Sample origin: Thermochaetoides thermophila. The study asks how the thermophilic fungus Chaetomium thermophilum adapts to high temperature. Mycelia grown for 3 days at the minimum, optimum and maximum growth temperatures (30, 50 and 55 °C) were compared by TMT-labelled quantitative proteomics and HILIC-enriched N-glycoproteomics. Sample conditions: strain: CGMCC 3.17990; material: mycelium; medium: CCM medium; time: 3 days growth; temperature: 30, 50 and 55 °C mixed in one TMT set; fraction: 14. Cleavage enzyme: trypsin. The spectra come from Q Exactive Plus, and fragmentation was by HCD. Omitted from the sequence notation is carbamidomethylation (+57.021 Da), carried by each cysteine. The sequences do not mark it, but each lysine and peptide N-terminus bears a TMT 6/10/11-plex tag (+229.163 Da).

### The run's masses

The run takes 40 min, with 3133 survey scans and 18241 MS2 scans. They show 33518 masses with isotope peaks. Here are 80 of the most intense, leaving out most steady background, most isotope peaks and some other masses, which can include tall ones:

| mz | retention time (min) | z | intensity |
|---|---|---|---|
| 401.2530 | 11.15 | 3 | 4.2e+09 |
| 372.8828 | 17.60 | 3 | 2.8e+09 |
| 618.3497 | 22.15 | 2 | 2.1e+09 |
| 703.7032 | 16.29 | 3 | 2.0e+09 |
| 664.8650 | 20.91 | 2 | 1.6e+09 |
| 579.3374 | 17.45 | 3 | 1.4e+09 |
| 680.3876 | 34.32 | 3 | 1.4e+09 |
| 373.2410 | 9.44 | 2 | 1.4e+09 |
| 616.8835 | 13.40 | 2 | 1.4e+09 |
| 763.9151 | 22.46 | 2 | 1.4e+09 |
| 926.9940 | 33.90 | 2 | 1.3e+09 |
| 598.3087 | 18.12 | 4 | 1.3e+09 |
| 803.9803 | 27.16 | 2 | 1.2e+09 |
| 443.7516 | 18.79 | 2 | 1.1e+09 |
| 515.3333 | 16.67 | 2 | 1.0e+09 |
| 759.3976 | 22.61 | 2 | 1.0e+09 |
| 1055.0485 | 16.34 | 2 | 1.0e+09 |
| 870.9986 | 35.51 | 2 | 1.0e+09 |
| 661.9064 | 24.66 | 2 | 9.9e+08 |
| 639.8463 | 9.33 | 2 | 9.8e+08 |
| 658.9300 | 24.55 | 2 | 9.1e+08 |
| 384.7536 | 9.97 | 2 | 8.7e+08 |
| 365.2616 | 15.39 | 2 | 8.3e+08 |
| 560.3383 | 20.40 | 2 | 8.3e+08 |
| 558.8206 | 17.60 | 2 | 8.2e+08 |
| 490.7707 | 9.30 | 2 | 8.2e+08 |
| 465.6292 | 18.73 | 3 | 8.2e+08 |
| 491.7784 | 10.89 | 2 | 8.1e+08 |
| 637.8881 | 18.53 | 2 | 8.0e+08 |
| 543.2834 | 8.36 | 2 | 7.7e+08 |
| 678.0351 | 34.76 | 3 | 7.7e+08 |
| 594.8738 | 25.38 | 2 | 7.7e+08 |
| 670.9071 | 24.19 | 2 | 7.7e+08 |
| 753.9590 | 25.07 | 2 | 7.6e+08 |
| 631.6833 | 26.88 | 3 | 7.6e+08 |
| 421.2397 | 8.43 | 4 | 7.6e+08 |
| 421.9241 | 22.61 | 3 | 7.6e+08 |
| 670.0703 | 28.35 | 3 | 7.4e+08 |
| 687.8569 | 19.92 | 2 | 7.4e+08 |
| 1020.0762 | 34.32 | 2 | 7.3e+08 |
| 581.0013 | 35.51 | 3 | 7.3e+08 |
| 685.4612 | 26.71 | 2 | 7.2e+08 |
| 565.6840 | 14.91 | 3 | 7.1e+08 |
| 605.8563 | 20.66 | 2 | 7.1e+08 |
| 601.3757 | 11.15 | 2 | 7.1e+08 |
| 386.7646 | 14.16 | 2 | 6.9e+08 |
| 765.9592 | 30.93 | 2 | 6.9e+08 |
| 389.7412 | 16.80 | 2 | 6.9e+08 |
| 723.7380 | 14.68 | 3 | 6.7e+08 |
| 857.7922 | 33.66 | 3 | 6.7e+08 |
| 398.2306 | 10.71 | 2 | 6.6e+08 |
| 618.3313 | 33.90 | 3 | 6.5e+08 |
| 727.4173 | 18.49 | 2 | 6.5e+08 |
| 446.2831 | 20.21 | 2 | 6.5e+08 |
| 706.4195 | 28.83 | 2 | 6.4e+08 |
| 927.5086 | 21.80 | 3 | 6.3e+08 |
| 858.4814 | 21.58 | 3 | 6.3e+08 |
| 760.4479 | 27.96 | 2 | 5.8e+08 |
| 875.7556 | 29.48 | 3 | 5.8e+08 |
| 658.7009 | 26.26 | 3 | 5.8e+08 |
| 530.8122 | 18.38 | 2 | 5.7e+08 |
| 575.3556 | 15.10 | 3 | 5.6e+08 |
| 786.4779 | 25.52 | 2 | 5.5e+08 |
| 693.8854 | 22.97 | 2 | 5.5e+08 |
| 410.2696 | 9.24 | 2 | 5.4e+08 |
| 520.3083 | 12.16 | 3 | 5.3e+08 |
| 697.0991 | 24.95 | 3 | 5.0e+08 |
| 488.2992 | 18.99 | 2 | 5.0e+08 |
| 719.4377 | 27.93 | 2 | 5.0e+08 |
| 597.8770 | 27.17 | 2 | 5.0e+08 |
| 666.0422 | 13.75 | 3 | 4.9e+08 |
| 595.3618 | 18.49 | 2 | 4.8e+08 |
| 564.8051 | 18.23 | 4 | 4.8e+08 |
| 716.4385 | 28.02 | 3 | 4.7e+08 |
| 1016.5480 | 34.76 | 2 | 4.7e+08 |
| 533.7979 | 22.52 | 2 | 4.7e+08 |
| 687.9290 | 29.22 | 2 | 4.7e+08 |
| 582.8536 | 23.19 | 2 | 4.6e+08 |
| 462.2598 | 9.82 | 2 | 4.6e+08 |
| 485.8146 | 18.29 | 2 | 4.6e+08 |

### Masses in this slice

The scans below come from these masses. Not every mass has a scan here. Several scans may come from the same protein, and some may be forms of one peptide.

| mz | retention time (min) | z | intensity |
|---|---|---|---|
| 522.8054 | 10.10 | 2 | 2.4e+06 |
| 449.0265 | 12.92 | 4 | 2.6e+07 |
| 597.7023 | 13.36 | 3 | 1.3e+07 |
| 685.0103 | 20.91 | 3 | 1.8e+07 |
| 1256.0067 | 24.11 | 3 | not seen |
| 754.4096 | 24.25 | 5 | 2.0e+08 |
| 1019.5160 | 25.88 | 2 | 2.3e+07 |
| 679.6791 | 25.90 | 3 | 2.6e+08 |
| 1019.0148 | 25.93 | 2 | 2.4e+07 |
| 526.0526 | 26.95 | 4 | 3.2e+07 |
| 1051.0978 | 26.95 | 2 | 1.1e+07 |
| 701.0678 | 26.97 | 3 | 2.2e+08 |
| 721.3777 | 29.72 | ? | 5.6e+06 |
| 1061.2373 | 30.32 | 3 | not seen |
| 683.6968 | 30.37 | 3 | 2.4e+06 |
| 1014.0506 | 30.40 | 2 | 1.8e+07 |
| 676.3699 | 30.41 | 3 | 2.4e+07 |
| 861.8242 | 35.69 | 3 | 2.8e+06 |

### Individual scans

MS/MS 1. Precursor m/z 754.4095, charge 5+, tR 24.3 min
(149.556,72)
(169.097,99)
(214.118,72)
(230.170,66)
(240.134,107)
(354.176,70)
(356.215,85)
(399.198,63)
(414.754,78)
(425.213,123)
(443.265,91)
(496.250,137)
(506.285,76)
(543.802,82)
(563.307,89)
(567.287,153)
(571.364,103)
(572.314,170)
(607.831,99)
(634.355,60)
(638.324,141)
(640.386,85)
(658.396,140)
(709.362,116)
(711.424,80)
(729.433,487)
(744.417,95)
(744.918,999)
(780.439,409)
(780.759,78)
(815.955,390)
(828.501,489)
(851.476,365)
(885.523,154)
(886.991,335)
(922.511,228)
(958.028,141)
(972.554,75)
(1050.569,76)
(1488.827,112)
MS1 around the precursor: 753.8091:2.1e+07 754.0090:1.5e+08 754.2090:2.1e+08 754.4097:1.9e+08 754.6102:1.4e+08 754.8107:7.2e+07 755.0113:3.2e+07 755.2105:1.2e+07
Candidate: DLLSAVGSGGGAAAAPAAGGAAAAAAAPAEEAKEEK as its M+2 isotope
Chance of being right: 0.90
Could also be: none found
From: Large ribosomal subunit protein P1 (CTHT_0063710, G0SEG9, Chaetomium thermophilum)
Ion assignments: internal AP (169.097) | internal AAA (214.118) | whole tag (230.170) | internal AAP (240.134) | internal PAAGG (354.176) | internal PAAGGA (425.213) | b3 (571.364) | y3 (634.355) | b4-H2O (640.386) | b4 (658.396) | b5-H2O (711.424) | b5 (729.433) | y9++ (744.918) | y10++ (780.439) | y11++ (815.955) | b6 (828.501) | y12++ (851.476) | b7 (885.523) | y13++ (886.991) | y14++ (922.511) | y15++ (958.028) | b8 (972.554) | y18++ (1050.569) | y9 (1488.827)

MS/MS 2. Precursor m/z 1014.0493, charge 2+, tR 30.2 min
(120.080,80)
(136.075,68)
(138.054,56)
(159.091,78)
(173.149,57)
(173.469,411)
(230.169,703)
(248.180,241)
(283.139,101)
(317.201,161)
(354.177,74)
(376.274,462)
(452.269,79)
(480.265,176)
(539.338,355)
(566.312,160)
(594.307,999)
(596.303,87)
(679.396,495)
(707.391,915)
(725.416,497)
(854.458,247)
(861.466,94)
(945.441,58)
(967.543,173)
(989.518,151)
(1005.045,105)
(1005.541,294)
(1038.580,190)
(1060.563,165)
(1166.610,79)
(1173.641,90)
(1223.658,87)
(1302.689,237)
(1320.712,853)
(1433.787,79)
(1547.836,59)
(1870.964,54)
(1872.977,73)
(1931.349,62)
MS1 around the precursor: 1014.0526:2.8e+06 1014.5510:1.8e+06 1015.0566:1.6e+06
Candidate: SYNLPGQALEWYK
Chance of being right: 0.99
Could also be: none found
From: Putative farnesyl pyrophosphate protein (CTHT_0028580, G0S7R8, Chaetomium thermophilum)
Ion assignments: immonium Y (136.075) | immonium W (159.091) | whole tag (230.169) | internal PGQ (283.139) | b1 (317.201) | internal PGQA (354.177) | y1 (376.274) | a2 (452.269) | b2 (480.265) | y2 (539.338) | a3 (566.312) | b3 (594.307) | internal PGQALE (596.303) | a4 (679.396) | b4 (707.391) | y3 (725.416) | y4 (854.458) | b6 (861.466) | y5 (967.543) | b7 (989.518) | parent-H2O++ (1005.045) | parent-NH3++ (1005.541) | y6 (1038.580) | b8 (1060.563) | b9 (1173.641) | y8 (1223.658) | b10 (1302.689) | y9 (1320.712) | y10 (1433.787) | y11 (1547.836)

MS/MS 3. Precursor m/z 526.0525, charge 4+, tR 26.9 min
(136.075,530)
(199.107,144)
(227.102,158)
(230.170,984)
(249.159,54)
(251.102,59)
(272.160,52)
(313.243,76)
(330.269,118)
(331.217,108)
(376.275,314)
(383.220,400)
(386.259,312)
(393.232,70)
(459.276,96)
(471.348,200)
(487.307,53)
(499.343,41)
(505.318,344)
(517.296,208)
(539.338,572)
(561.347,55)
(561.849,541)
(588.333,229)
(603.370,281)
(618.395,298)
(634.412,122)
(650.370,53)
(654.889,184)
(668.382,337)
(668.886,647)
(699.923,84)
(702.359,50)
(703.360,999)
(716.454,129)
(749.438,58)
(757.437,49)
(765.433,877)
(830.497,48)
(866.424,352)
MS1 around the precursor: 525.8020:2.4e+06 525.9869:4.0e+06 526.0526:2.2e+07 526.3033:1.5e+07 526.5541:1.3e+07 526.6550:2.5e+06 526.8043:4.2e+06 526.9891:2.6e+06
Candidate: TWADYLKPEYK
Chance of being right: 0.99
Could also be: none found
From: Cytochrome c oxidase subunit 4, mitochondrial (CTHT_0072400, G0SFW7, Chaetomium thermophilum)
Ion assignments: immonium Y (136.075) | internal PE-CO (199.107) | internal PE (227.102) | whole tag (230.170) | b1 (331.217) | y1 (376.275) | y4++ (383.220) | internal LK (471.348) | b2 (517.296) | y2 (539.338) | y5++ (561.849) | b3 (588.333) | y6++ (618.395) | internal YLK (634.412) | y3-H2O (650.370) | y3 (668.382) | b7++ (668.886) | y7++ (699.923) | b4 (703.360) | internal DYLK (749.438) | y8++ (757.437) | y4 (765.433) | b5 (866.424)

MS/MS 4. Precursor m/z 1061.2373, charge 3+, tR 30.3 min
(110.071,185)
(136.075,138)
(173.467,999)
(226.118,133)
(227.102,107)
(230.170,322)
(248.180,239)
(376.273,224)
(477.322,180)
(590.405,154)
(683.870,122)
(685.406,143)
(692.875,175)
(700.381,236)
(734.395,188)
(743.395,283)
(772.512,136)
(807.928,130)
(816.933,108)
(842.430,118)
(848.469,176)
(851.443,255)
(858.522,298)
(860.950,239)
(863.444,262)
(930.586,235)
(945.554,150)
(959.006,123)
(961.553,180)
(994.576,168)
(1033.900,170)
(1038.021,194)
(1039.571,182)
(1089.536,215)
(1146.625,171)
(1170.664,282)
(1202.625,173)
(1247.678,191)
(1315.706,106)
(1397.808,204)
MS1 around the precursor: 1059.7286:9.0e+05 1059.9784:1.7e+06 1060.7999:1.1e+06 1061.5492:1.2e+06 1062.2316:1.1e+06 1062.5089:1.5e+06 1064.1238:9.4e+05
Candidate: VEVQYLGQTHTFSPQEISAM(+15.99)VLTK as its M+1 isotope
Chance of being right: 0.98
Could also be: none found
From: Ribosome-associated molecular chaperone SSB1 (SSB1, G0SCU5, Chaetomium thermophilum)
Ion assignments: immonium H (110.071) | immonium Y (136.075) | whole tag (230.170) | y1 (376.273) | y2 (477.322) | y3 (590.405) | b10-H2O++ (683.870) | b4 (685.406) | b10++ (692.875) | b11-H2O++ (734.395) | b11++ (743.395) | y5-CH4SO (772.512) | b12-H2O++ (807.928) | b12++ (816.933) | b5 (848.469) | b13-H2O++ (851.443) | y15-NH3++ (959.006) | b6 (961.553) | y7 (994.576) | parent-CH4SO+++ (1039.571) | b8 (1146.625) | b9 (1247.678) | y11-CH4SO (1397.808)

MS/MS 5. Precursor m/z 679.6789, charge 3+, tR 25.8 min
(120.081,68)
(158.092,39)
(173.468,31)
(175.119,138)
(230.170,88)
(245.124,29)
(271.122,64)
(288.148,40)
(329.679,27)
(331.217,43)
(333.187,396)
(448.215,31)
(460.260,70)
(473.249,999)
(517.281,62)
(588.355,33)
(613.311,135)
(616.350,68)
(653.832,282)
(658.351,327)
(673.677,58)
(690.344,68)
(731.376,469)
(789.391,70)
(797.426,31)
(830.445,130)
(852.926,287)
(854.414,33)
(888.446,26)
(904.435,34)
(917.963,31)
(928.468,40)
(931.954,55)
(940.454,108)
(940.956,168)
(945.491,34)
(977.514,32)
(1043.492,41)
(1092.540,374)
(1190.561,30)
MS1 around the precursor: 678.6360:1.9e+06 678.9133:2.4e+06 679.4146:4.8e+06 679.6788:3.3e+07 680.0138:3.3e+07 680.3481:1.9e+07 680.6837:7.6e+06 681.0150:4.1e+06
Candidate: TEGVDVFDMRPLDASR
Chance of being right: 0.99
Could also be: none found
From: Cytochrome c oxidase subunit 4, mitochondrial (CTHT_0072400, G0SFW7, Chaetomium thermophilum)
Ion assignments: immonium F (120.081) | y1-NH3 (158.092) | y1 (175.119) | whole tag (230.170) | y2-NH3 (245.124) | internal MR (288.148) | y6++ (329.679) | b1 (331.217) | y3 (333.187) | y4 (448.215) | b2 (460.260) | y8++ (473.249) | b3 (517.281) | a4 (588.355) | b4 (616.350) | y11++ (653.832) | y6 (658.351) | parent-H2O+++ (673.677) | b10++ (690.344) | b5 (731.376) | y14++ (789.391) | y7-NH3 (797.426) | b6 (830.445) | b13++ (852.926) | b14++ (888.446) | y8-NH3 (928.468) | b15++ (931.954) | y8 (945.491) | b7 (977.514) | y9-NH3 (1043.492) | b8 (1092.540) | y10-NH3 (1190.561)

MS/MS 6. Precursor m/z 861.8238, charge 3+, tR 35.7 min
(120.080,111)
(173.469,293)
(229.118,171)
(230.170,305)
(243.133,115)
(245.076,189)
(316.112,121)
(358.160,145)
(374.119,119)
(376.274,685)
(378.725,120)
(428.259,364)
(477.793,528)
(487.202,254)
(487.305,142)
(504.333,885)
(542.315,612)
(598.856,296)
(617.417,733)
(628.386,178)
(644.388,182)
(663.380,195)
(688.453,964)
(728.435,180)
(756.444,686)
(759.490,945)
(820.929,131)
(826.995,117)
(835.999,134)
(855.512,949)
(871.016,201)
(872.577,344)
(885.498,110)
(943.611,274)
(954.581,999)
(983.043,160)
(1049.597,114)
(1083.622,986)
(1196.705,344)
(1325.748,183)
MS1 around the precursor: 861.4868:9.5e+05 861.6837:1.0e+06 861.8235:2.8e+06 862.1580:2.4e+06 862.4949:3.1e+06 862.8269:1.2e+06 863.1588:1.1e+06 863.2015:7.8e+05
Candidate: not identified

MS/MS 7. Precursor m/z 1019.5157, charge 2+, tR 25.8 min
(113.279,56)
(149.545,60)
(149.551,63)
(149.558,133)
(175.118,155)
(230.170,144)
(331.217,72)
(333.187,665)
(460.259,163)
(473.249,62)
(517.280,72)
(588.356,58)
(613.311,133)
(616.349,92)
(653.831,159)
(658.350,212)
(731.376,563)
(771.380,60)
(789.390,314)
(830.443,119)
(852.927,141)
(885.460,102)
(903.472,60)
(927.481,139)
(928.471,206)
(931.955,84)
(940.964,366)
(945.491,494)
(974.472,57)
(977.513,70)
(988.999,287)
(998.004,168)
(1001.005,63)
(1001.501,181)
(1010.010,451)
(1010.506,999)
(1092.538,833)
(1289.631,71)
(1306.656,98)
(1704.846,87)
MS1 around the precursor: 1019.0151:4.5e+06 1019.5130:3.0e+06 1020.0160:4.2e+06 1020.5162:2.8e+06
Candidate: TEGVDVFDMRPLDASR as its M+1 isotope
Chance of being right: 0.99
Could also be: none found
From: Cytochrome c oxidase subunit 4, mitochondrial (CTHT_0072400, G0SFW7, Chaetomium thermophilum)
Ion assignments: y1 (175.118) | whole tag (230.170) | b1 (331.217) | y3 (333.187) | b2 (460.259) | y8++ (473.249) | b3 (517.280) | a4 (588.356) | b4 (616.349) | y11++ (653.831) | y6 (658.350) | b5 (731.376) | y14++ (789.390) | b6 (830.443) | b13++ (852.927) | y8-H2O (927.481) | y8-NH3 (928.471) | b15++ (931.955) | y8 (945.491) | b7 (977.513) | parent-H2O++ (1010.010) | parent-NH3++ (1010.506) | b8 (1092.538) | y11-NH3 (1289.631) | y11 (1306.656) | b13 (1704.846)

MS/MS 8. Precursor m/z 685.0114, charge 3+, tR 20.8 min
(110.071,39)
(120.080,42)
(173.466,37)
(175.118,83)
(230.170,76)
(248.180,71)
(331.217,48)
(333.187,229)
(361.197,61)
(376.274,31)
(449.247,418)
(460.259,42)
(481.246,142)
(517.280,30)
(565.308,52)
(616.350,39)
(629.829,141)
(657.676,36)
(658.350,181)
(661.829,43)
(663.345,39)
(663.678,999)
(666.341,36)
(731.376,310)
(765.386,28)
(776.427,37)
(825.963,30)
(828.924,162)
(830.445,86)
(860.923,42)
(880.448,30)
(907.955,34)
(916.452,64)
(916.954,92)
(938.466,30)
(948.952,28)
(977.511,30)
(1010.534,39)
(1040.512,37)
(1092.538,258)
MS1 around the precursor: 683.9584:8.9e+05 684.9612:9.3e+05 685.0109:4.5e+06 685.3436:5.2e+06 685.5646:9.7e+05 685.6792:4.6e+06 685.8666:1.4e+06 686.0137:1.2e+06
Relative to scan 5, this peptide measures about 16.00 Da heavier. The peaks in common include that scan's b4, b5, b6, b7, b8, y1, y3 and y6. Moved by the same mass, divided by the ion's charge: scan 5's b13++ to 860.923, y8++ to 481.246, y11++ to 661.829.
Candidate: TEGVDVFDM(+15.99)RPLDASR
Chance of being right: 0.99
Could also be: none found
From: Cytochrome c oxidase subunit 4, mitochondrial (CTHT_0072400, G0SFW7, Chaetomium thermophilum)
Ion assignments: immonium F (120.080) | y1 (175.118) | whole tag (230.170) | b1 (331.217) | y3 (333.187) | y8-CH4SO++ (449.247) | b2 (460.259) | y8++ (481.246) | b3 (517.280) | b4 (616.350) | y11-CH4SO++ (629.829) | y6 (658.350) | y11++ (661.829) | parent-CH4SO+++ (663.678) | b5 (731.376) | b6 (830.445) | b13++ (860.923) | b7 (977.511) | b8 (1092.538)

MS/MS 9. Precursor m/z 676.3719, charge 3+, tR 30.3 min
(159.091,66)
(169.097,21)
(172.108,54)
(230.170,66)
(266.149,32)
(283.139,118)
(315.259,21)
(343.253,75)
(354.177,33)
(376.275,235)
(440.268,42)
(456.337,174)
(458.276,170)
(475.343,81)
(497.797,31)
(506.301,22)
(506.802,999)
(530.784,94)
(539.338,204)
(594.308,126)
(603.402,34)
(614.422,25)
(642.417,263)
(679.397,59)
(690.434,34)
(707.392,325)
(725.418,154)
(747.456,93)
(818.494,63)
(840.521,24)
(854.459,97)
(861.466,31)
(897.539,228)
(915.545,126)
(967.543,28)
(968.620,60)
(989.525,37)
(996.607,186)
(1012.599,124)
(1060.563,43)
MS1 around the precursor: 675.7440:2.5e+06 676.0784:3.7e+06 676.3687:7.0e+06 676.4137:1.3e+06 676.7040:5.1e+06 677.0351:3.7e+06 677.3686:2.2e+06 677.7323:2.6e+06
The same neutral mass as scan 2, in a different charge state and at about the same time. Shared peaks include scan 2's b6, b7, b8, y1, y2, y3, y4 and y5.
Candidate: SYNLPGQALEWYK
Chance of being right: 0.99
Could also be: none found
From: Putative farnesyl pyrophosphate protein (CTHT_0028580, G0S7R8, Chaetomium thermophilum)
Ion assignments: immonium W (159.091) | whole tag (230.170) | internal PGQ (283.139) | internal PGQA (354.177) | y1 (376.275) | y2 (539.338) | b3 (594.308) | a4 (679.397) | b4 (707.392) | y3 (725.418) | y4 (854.459) | b6 (861.466) | y5 (967.543) | b7 (989.525) | b8 (1060.563)

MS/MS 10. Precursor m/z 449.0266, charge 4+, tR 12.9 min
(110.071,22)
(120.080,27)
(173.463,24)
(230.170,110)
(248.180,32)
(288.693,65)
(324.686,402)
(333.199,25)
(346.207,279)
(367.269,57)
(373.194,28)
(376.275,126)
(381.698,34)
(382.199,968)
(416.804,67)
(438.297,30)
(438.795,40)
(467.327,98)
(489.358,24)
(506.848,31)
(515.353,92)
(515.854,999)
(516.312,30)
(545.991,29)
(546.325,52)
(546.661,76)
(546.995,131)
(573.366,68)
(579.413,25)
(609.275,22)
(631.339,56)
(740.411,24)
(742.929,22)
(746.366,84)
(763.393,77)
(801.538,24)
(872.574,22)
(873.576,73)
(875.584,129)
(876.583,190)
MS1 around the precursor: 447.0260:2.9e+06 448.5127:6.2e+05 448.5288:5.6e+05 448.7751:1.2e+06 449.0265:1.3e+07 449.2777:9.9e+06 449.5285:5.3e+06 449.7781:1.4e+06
Candidate: RFDDPTVKK
Chance of being right: 0.99
Could also be: none found
From: Ribosome-associated molecular chaperone SSB1 (SSB1, G0SCU5, Chaetomium thermophilum)
Ion assignments: immonium F (120.080) | whole tag (230.170) | b3++ (324.686) | y2++ (367.269) | b4-H2O++ (373.194) | y1 (376.275) | b4++ (382.199) | y3++ (416.804) | y4++ (467.327) | y5-H2O++ (506.848) | y5++ (515.854) | b2-NH3 (516.312) | y6++ (573.366) | b3-NH3 (631.339) | b4-NH3 (746.366) | b4 (763.393)

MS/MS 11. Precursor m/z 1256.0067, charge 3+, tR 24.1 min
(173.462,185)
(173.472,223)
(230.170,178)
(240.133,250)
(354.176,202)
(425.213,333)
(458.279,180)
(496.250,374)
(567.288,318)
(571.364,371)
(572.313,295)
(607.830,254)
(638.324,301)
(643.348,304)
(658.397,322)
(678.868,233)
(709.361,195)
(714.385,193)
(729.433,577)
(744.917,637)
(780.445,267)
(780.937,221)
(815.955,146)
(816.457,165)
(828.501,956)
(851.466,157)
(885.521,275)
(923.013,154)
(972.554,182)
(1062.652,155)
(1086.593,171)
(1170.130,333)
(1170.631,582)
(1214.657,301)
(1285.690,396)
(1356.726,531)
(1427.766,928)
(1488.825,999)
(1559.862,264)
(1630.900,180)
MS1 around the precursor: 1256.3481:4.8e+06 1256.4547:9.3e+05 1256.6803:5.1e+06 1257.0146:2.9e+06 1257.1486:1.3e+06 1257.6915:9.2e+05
Candidate: DLLSAVGSGGGAAAAPAAGGAAAAAAAPAEEAKEEK
Chance of being right: 0.90
Could also be: none found
From: Large ribosomal subunit protein P1 (CTHT_0063710, G0SEG9, Chaetomium thermophilum)
Ion assignments: whole tag (230.170) | internal AAP (240.133) | internal PAAGG (354.176) | internal PAAGGA (425.213) | b2 (458.279) | b3 (571.364) | b4 (658.397) | b5 (729.433) | y9++ (744.917) | y11++ (815.955) | y11++ isotope (816.457) | b6 (828.501) | y12++ (851.466) | b7 (885.521) | b8 (972.554) | y5 (1062.652) | b10 (1086.593) | y21++ (1170.130) | y21++ isotope (1170.631) | b12 (1214.657) | b13 (1285.690) | b14 (1356.726) | b15 (1427.766) | y9 (1488.825) | y10 (1559.862) | y11 (1630.900)

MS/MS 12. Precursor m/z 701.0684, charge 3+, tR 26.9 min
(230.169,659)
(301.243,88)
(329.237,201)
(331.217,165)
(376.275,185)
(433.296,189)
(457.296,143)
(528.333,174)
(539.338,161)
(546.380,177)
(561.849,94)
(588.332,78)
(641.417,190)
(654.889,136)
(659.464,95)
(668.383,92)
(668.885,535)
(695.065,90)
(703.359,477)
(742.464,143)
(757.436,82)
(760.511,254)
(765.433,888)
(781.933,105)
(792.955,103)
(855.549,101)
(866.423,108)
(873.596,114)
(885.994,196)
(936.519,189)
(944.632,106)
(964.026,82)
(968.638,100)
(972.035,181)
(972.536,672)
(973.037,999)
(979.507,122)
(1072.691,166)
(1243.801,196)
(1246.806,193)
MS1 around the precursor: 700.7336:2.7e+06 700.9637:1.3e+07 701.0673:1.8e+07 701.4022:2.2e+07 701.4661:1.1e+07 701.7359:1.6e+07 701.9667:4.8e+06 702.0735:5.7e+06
Same neutral mass as scan 3, at another charge and at about the same time. The peaks in common include that scan's b5, b7++, y1, y2, y3, y4, y5++ and y8++.
Candidate: TWADYLKPEYK
Chance of being right: 0.99
Could also be: none found
From: Cytochrome c oxidase subunit 4, mitochondrial (CTHT_0072400, G0SFW7, Chaetomium thermophilum)
Ion assignments: whole tag (230.169) | b1 (331.217) | y1 (376.275) | y2 (539.338) | y5++ (561.849) | b3 (588.332) | y3 (668.383) | b7++ (668.885) | parent-H2O+++ (695.065) | b4 (703.359) | y8++ (757.436) | y4 (765.433) | b9++ (781.933) | y9++ (792.955) | b5 (866.423) | y10++ (885.994) | b6 (979.507)
Probably co-isolated: VQAITILGK, 2+, precursor 700.97. Ions: y2 (433.296) | b2 (457.296) | b3 (528.333) | y3 (546.380) | b4 (641.417) | y4 (659.464) | b5 (742.464) | y5 (760.511) | b6 (855.549) | y6 (873.596) | y7 (944.632) | b7 (968.638) | y8 (1072.691)

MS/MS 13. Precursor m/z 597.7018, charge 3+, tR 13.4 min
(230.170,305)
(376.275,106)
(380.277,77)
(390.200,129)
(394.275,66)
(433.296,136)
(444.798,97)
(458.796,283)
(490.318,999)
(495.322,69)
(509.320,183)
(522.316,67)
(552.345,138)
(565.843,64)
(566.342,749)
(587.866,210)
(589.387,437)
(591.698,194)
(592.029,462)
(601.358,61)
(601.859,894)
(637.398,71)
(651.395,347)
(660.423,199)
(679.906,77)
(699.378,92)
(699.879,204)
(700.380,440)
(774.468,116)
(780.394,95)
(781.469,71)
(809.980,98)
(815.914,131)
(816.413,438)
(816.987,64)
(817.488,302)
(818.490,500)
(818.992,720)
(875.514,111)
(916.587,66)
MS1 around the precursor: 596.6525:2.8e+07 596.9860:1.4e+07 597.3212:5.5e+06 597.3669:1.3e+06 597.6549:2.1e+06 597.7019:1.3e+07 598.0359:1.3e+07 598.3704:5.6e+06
Candidate: KSLETNAVGGK
Chance of being right: 0.99
Could also be: none found
From: Putative farnesyl pyrophosphate protein (CTHT_0028580, G0S7R8, Chaetomium thermophilum)
Ion assignments: whole tag (230.170) | y1 (376.275) | b3++ (394.275) | y2 (433.296) | b4++ (458.796) | y3 (490.318) | b5++ (509.320) | b6++ (566.342) | y4 (589.387) | parent-H2O+++ (591.698) | parent-NH3+++ (592.029) | b7++ (601.859) | b8++ (651.395) | y5 (660.423) | b9++ (679.906) | y6 (774.468) | y7 (875.514) | b4 (916.587)

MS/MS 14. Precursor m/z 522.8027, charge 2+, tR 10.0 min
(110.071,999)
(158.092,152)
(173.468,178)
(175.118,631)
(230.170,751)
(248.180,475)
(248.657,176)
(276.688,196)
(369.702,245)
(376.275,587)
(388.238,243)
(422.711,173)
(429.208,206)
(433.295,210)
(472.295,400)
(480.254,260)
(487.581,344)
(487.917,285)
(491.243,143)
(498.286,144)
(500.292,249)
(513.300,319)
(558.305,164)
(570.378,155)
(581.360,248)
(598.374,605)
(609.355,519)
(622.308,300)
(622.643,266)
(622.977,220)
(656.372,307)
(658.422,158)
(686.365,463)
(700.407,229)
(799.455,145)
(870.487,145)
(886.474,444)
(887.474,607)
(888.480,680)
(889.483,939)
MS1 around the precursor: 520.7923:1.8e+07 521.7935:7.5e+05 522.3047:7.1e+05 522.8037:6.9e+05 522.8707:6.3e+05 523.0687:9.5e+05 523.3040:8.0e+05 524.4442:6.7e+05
Candidate: DAAAQIAR
Chance of being right: 0.99
Could also be: none found
From: Rab-GAP TBC domain-containing protein (CTHT_0001680, G0RZ47, Chaetomium thermophilum)
Ion assignments: y1-NH3 (158.092) | y1 (175.118) | whole tag (230.170) | a2 (388.238) | b4 (558.305) | b5 (686.365) | y7 (700.407) | b6 (799.455) | b7 (870.487)

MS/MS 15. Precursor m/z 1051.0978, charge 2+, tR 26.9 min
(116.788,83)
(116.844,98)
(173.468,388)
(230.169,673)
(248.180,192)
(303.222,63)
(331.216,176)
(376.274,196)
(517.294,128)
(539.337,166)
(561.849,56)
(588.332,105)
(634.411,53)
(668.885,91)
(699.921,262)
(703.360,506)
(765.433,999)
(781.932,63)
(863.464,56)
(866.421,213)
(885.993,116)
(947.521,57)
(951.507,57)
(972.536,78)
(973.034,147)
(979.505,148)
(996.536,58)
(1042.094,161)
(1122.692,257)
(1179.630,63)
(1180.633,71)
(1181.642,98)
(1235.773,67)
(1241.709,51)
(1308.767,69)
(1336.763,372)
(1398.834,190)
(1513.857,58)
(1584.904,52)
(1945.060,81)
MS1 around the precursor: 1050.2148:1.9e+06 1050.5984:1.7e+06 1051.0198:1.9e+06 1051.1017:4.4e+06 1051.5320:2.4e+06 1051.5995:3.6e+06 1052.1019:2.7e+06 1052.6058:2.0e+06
The same neutral mass as scan 3, at another charge and at about the same time. The peaks in common include that scan's b4, b5, b7++, y1, y2, y4, y5++ and y7++.
Candidate: TWADYLKPEYK
Chance of being right: 0.99
Could also be: none found
From: Cytochrome c oxidase subunit 4, mitochondrial (CTHT_0072400, G0SFW7, Chaetomium thermophilum)
Ion assignments: whole tag (230.169) | a1 (303.222) | b1 (331.216) | y1 (376.274) | b2 (517.294) | y2 (539.337) | y5++ (561.849) | b3 (588.332) | internal YLK (634.411) | b7++ (668.885) | y7++ (699.921) | b4 (703.360) | y4 (765.433) | b9++ (781.932) | b10++ (863.464) | b5 (866.421) | y10++ (885.993) | a6 (951.507) | b6 (979.505) | parent-H2O++ (1042.094) | y5 (1122.692) | y6 (1235.773) | a7 (1308.767) | b7 (1336.763) | y7 (1398.834) | y8 (1513.857) | y9 (1584.904)

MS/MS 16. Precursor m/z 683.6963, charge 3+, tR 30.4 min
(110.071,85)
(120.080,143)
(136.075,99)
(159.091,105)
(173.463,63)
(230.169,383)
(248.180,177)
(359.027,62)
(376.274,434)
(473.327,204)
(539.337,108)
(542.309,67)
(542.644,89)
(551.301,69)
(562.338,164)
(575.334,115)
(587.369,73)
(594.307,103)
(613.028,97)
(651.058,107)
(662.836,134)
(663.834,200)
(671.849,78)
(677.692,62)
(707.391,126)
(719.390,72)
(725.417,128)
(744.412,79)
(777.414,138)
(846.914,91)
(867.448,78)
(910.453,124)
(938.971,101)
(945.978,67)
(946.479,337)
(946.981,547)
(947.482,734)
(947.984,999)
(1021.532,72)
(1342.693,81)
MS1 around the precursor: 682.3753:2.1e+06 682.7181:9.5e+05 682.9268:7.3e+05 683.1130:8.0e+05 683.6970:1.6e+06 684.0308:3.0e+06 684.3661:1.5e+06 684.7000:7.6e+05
Candidate: SYNLPGQALEWYK + a sodium ion in place of a proton (+21.982 Da) (site open)
Chance of being right: 0.40
Could also be: anything else, 0.60
From: Putative farnesyl pyrophosphate protein (CTHT_0028580, G0S7R8, Chaetomium thermophilum), if the peptide is right
Ion assignments: immonium Y (136.075) | immonium W (159.091) | whole tag (230.169) | y1 (376.274) | y2 (539.337) | b3 (594.307) | y9++ (671.849) | parent-H2O+++ (677.692) | b4 (707.391) | y10-H2O++ (719.390) | y3 (725.417) | y9 (1342.693)

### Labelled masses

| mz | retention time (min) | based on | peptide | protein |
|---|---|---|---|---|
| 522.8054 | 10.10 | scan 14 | DAAAQIAR | Rab-GAP TBC domain-containing protein (G0RZ47) |
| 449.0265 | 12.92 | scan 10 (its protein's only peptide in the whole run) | RFDDPTVKK | SSB1 (rests on one peptide) |
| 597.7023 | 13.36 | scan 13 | KSLETNAVGGK | Putative farnesyl pyrophosphate protein (G0S7R8) |
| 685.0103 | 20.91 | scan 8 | TEGVDVFDM(+15.99)RPLDASR | Cytochrome c oxidase subunit 4, mitochondrial (G0SFW7) |
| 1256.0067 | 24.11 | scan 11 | DLLSAVGSGGGAAAAPAAGGAAAAAAAPAEEAKEEK | Large ribosomal subunit protein P1 (G0SEG9) |
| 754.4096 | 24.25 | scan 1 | DLLSAVGSGGGAAAAPAAGGAAAAAAAPAEEAKEEK as its M+2 isotope | Large ribosomal subunit protein P1 (G0SEG9) |
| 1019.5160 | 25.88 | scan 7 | TEGVDVFDMRPLDASR as its M+1 isotope | Cytochrome c oxidase subunit 4, mitochondrial (G0SFW7) |
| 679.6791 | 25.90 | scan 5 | TEGVDVFDMRPLDASR | Cytochrome c oxidase subunit 4, mitochondrial (G0SFW7) |
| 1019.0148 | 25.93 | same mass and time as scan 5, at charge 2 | TEGVDVFDMRPLDASR | Cytochrome c oxidase subunit 4, mitochondrial (G0SFW7) |
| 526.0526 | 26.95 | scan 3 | TWADYLKPEYK | Cytochrome c oxidase subunit 4, mitochondrial (G0SFW7) |
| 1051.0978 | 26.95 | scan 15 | TWADYLKPEYK | Cytochrome c oxidase subunit 4, mitochondrial (G0SFW7) |
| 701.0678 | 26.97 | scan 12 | TWADYLKPEYK | Cytochrome c oxidase subunit 4, mitochondrial (G0SFW7) |
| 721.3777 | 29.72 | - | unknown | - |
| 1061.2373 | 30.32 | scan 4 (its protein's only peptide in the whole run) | VEVQYLGQTHTFSPQEISAM(+15.99)VLTK as its M+1 isotope | SSB1 (rests on one peptide) |
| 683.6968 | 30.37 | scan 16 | SYNLPGQALEWYK with a sodium ion in place of a proton (+21.982 Da); the site is not settled (only a guess) | Putative farnesyl pyrophosphate protein (G0S7R8), if the peptide is right |
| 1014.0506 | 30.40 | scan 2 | SYNLPGQALEWYK | Putative farnesyl pyrophosphate protein (G0S7R8) |
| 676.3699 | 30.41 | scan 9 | SYNLPGQALEWYK | Putative farnesyl pyrophosphate protein (G0S7R8) |
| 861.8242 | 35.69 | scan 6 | unknown | - |

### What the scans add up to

- Scans 2, 9 and 13: 2 peptides of Putative farnesyl pyrophosphate protein (CTHT_0028580, G0S7R8, Chaetomium thermophilum). These scans cover residues 27-50 of its 347 residues. Scan 16 may belong here too.
- Scans 3, 5, 7, 8, 12 and 15: 2 peptides of Cytochrome c oxidase subunit 4, mitochondrial (CTHT_0072400, G0SFW7, Chaetomium thermophilum). These scans cover residues 80-95 and 174-184 of its 186 residues.
- Scans 4 and 10: 2 peptides of Ribosome-associated molecular chaperone SSB1 (SSB1, G0SCU5, Chaetomium thermophilum). These scans cover residues 80-88 and 106-129 of its 614 residues.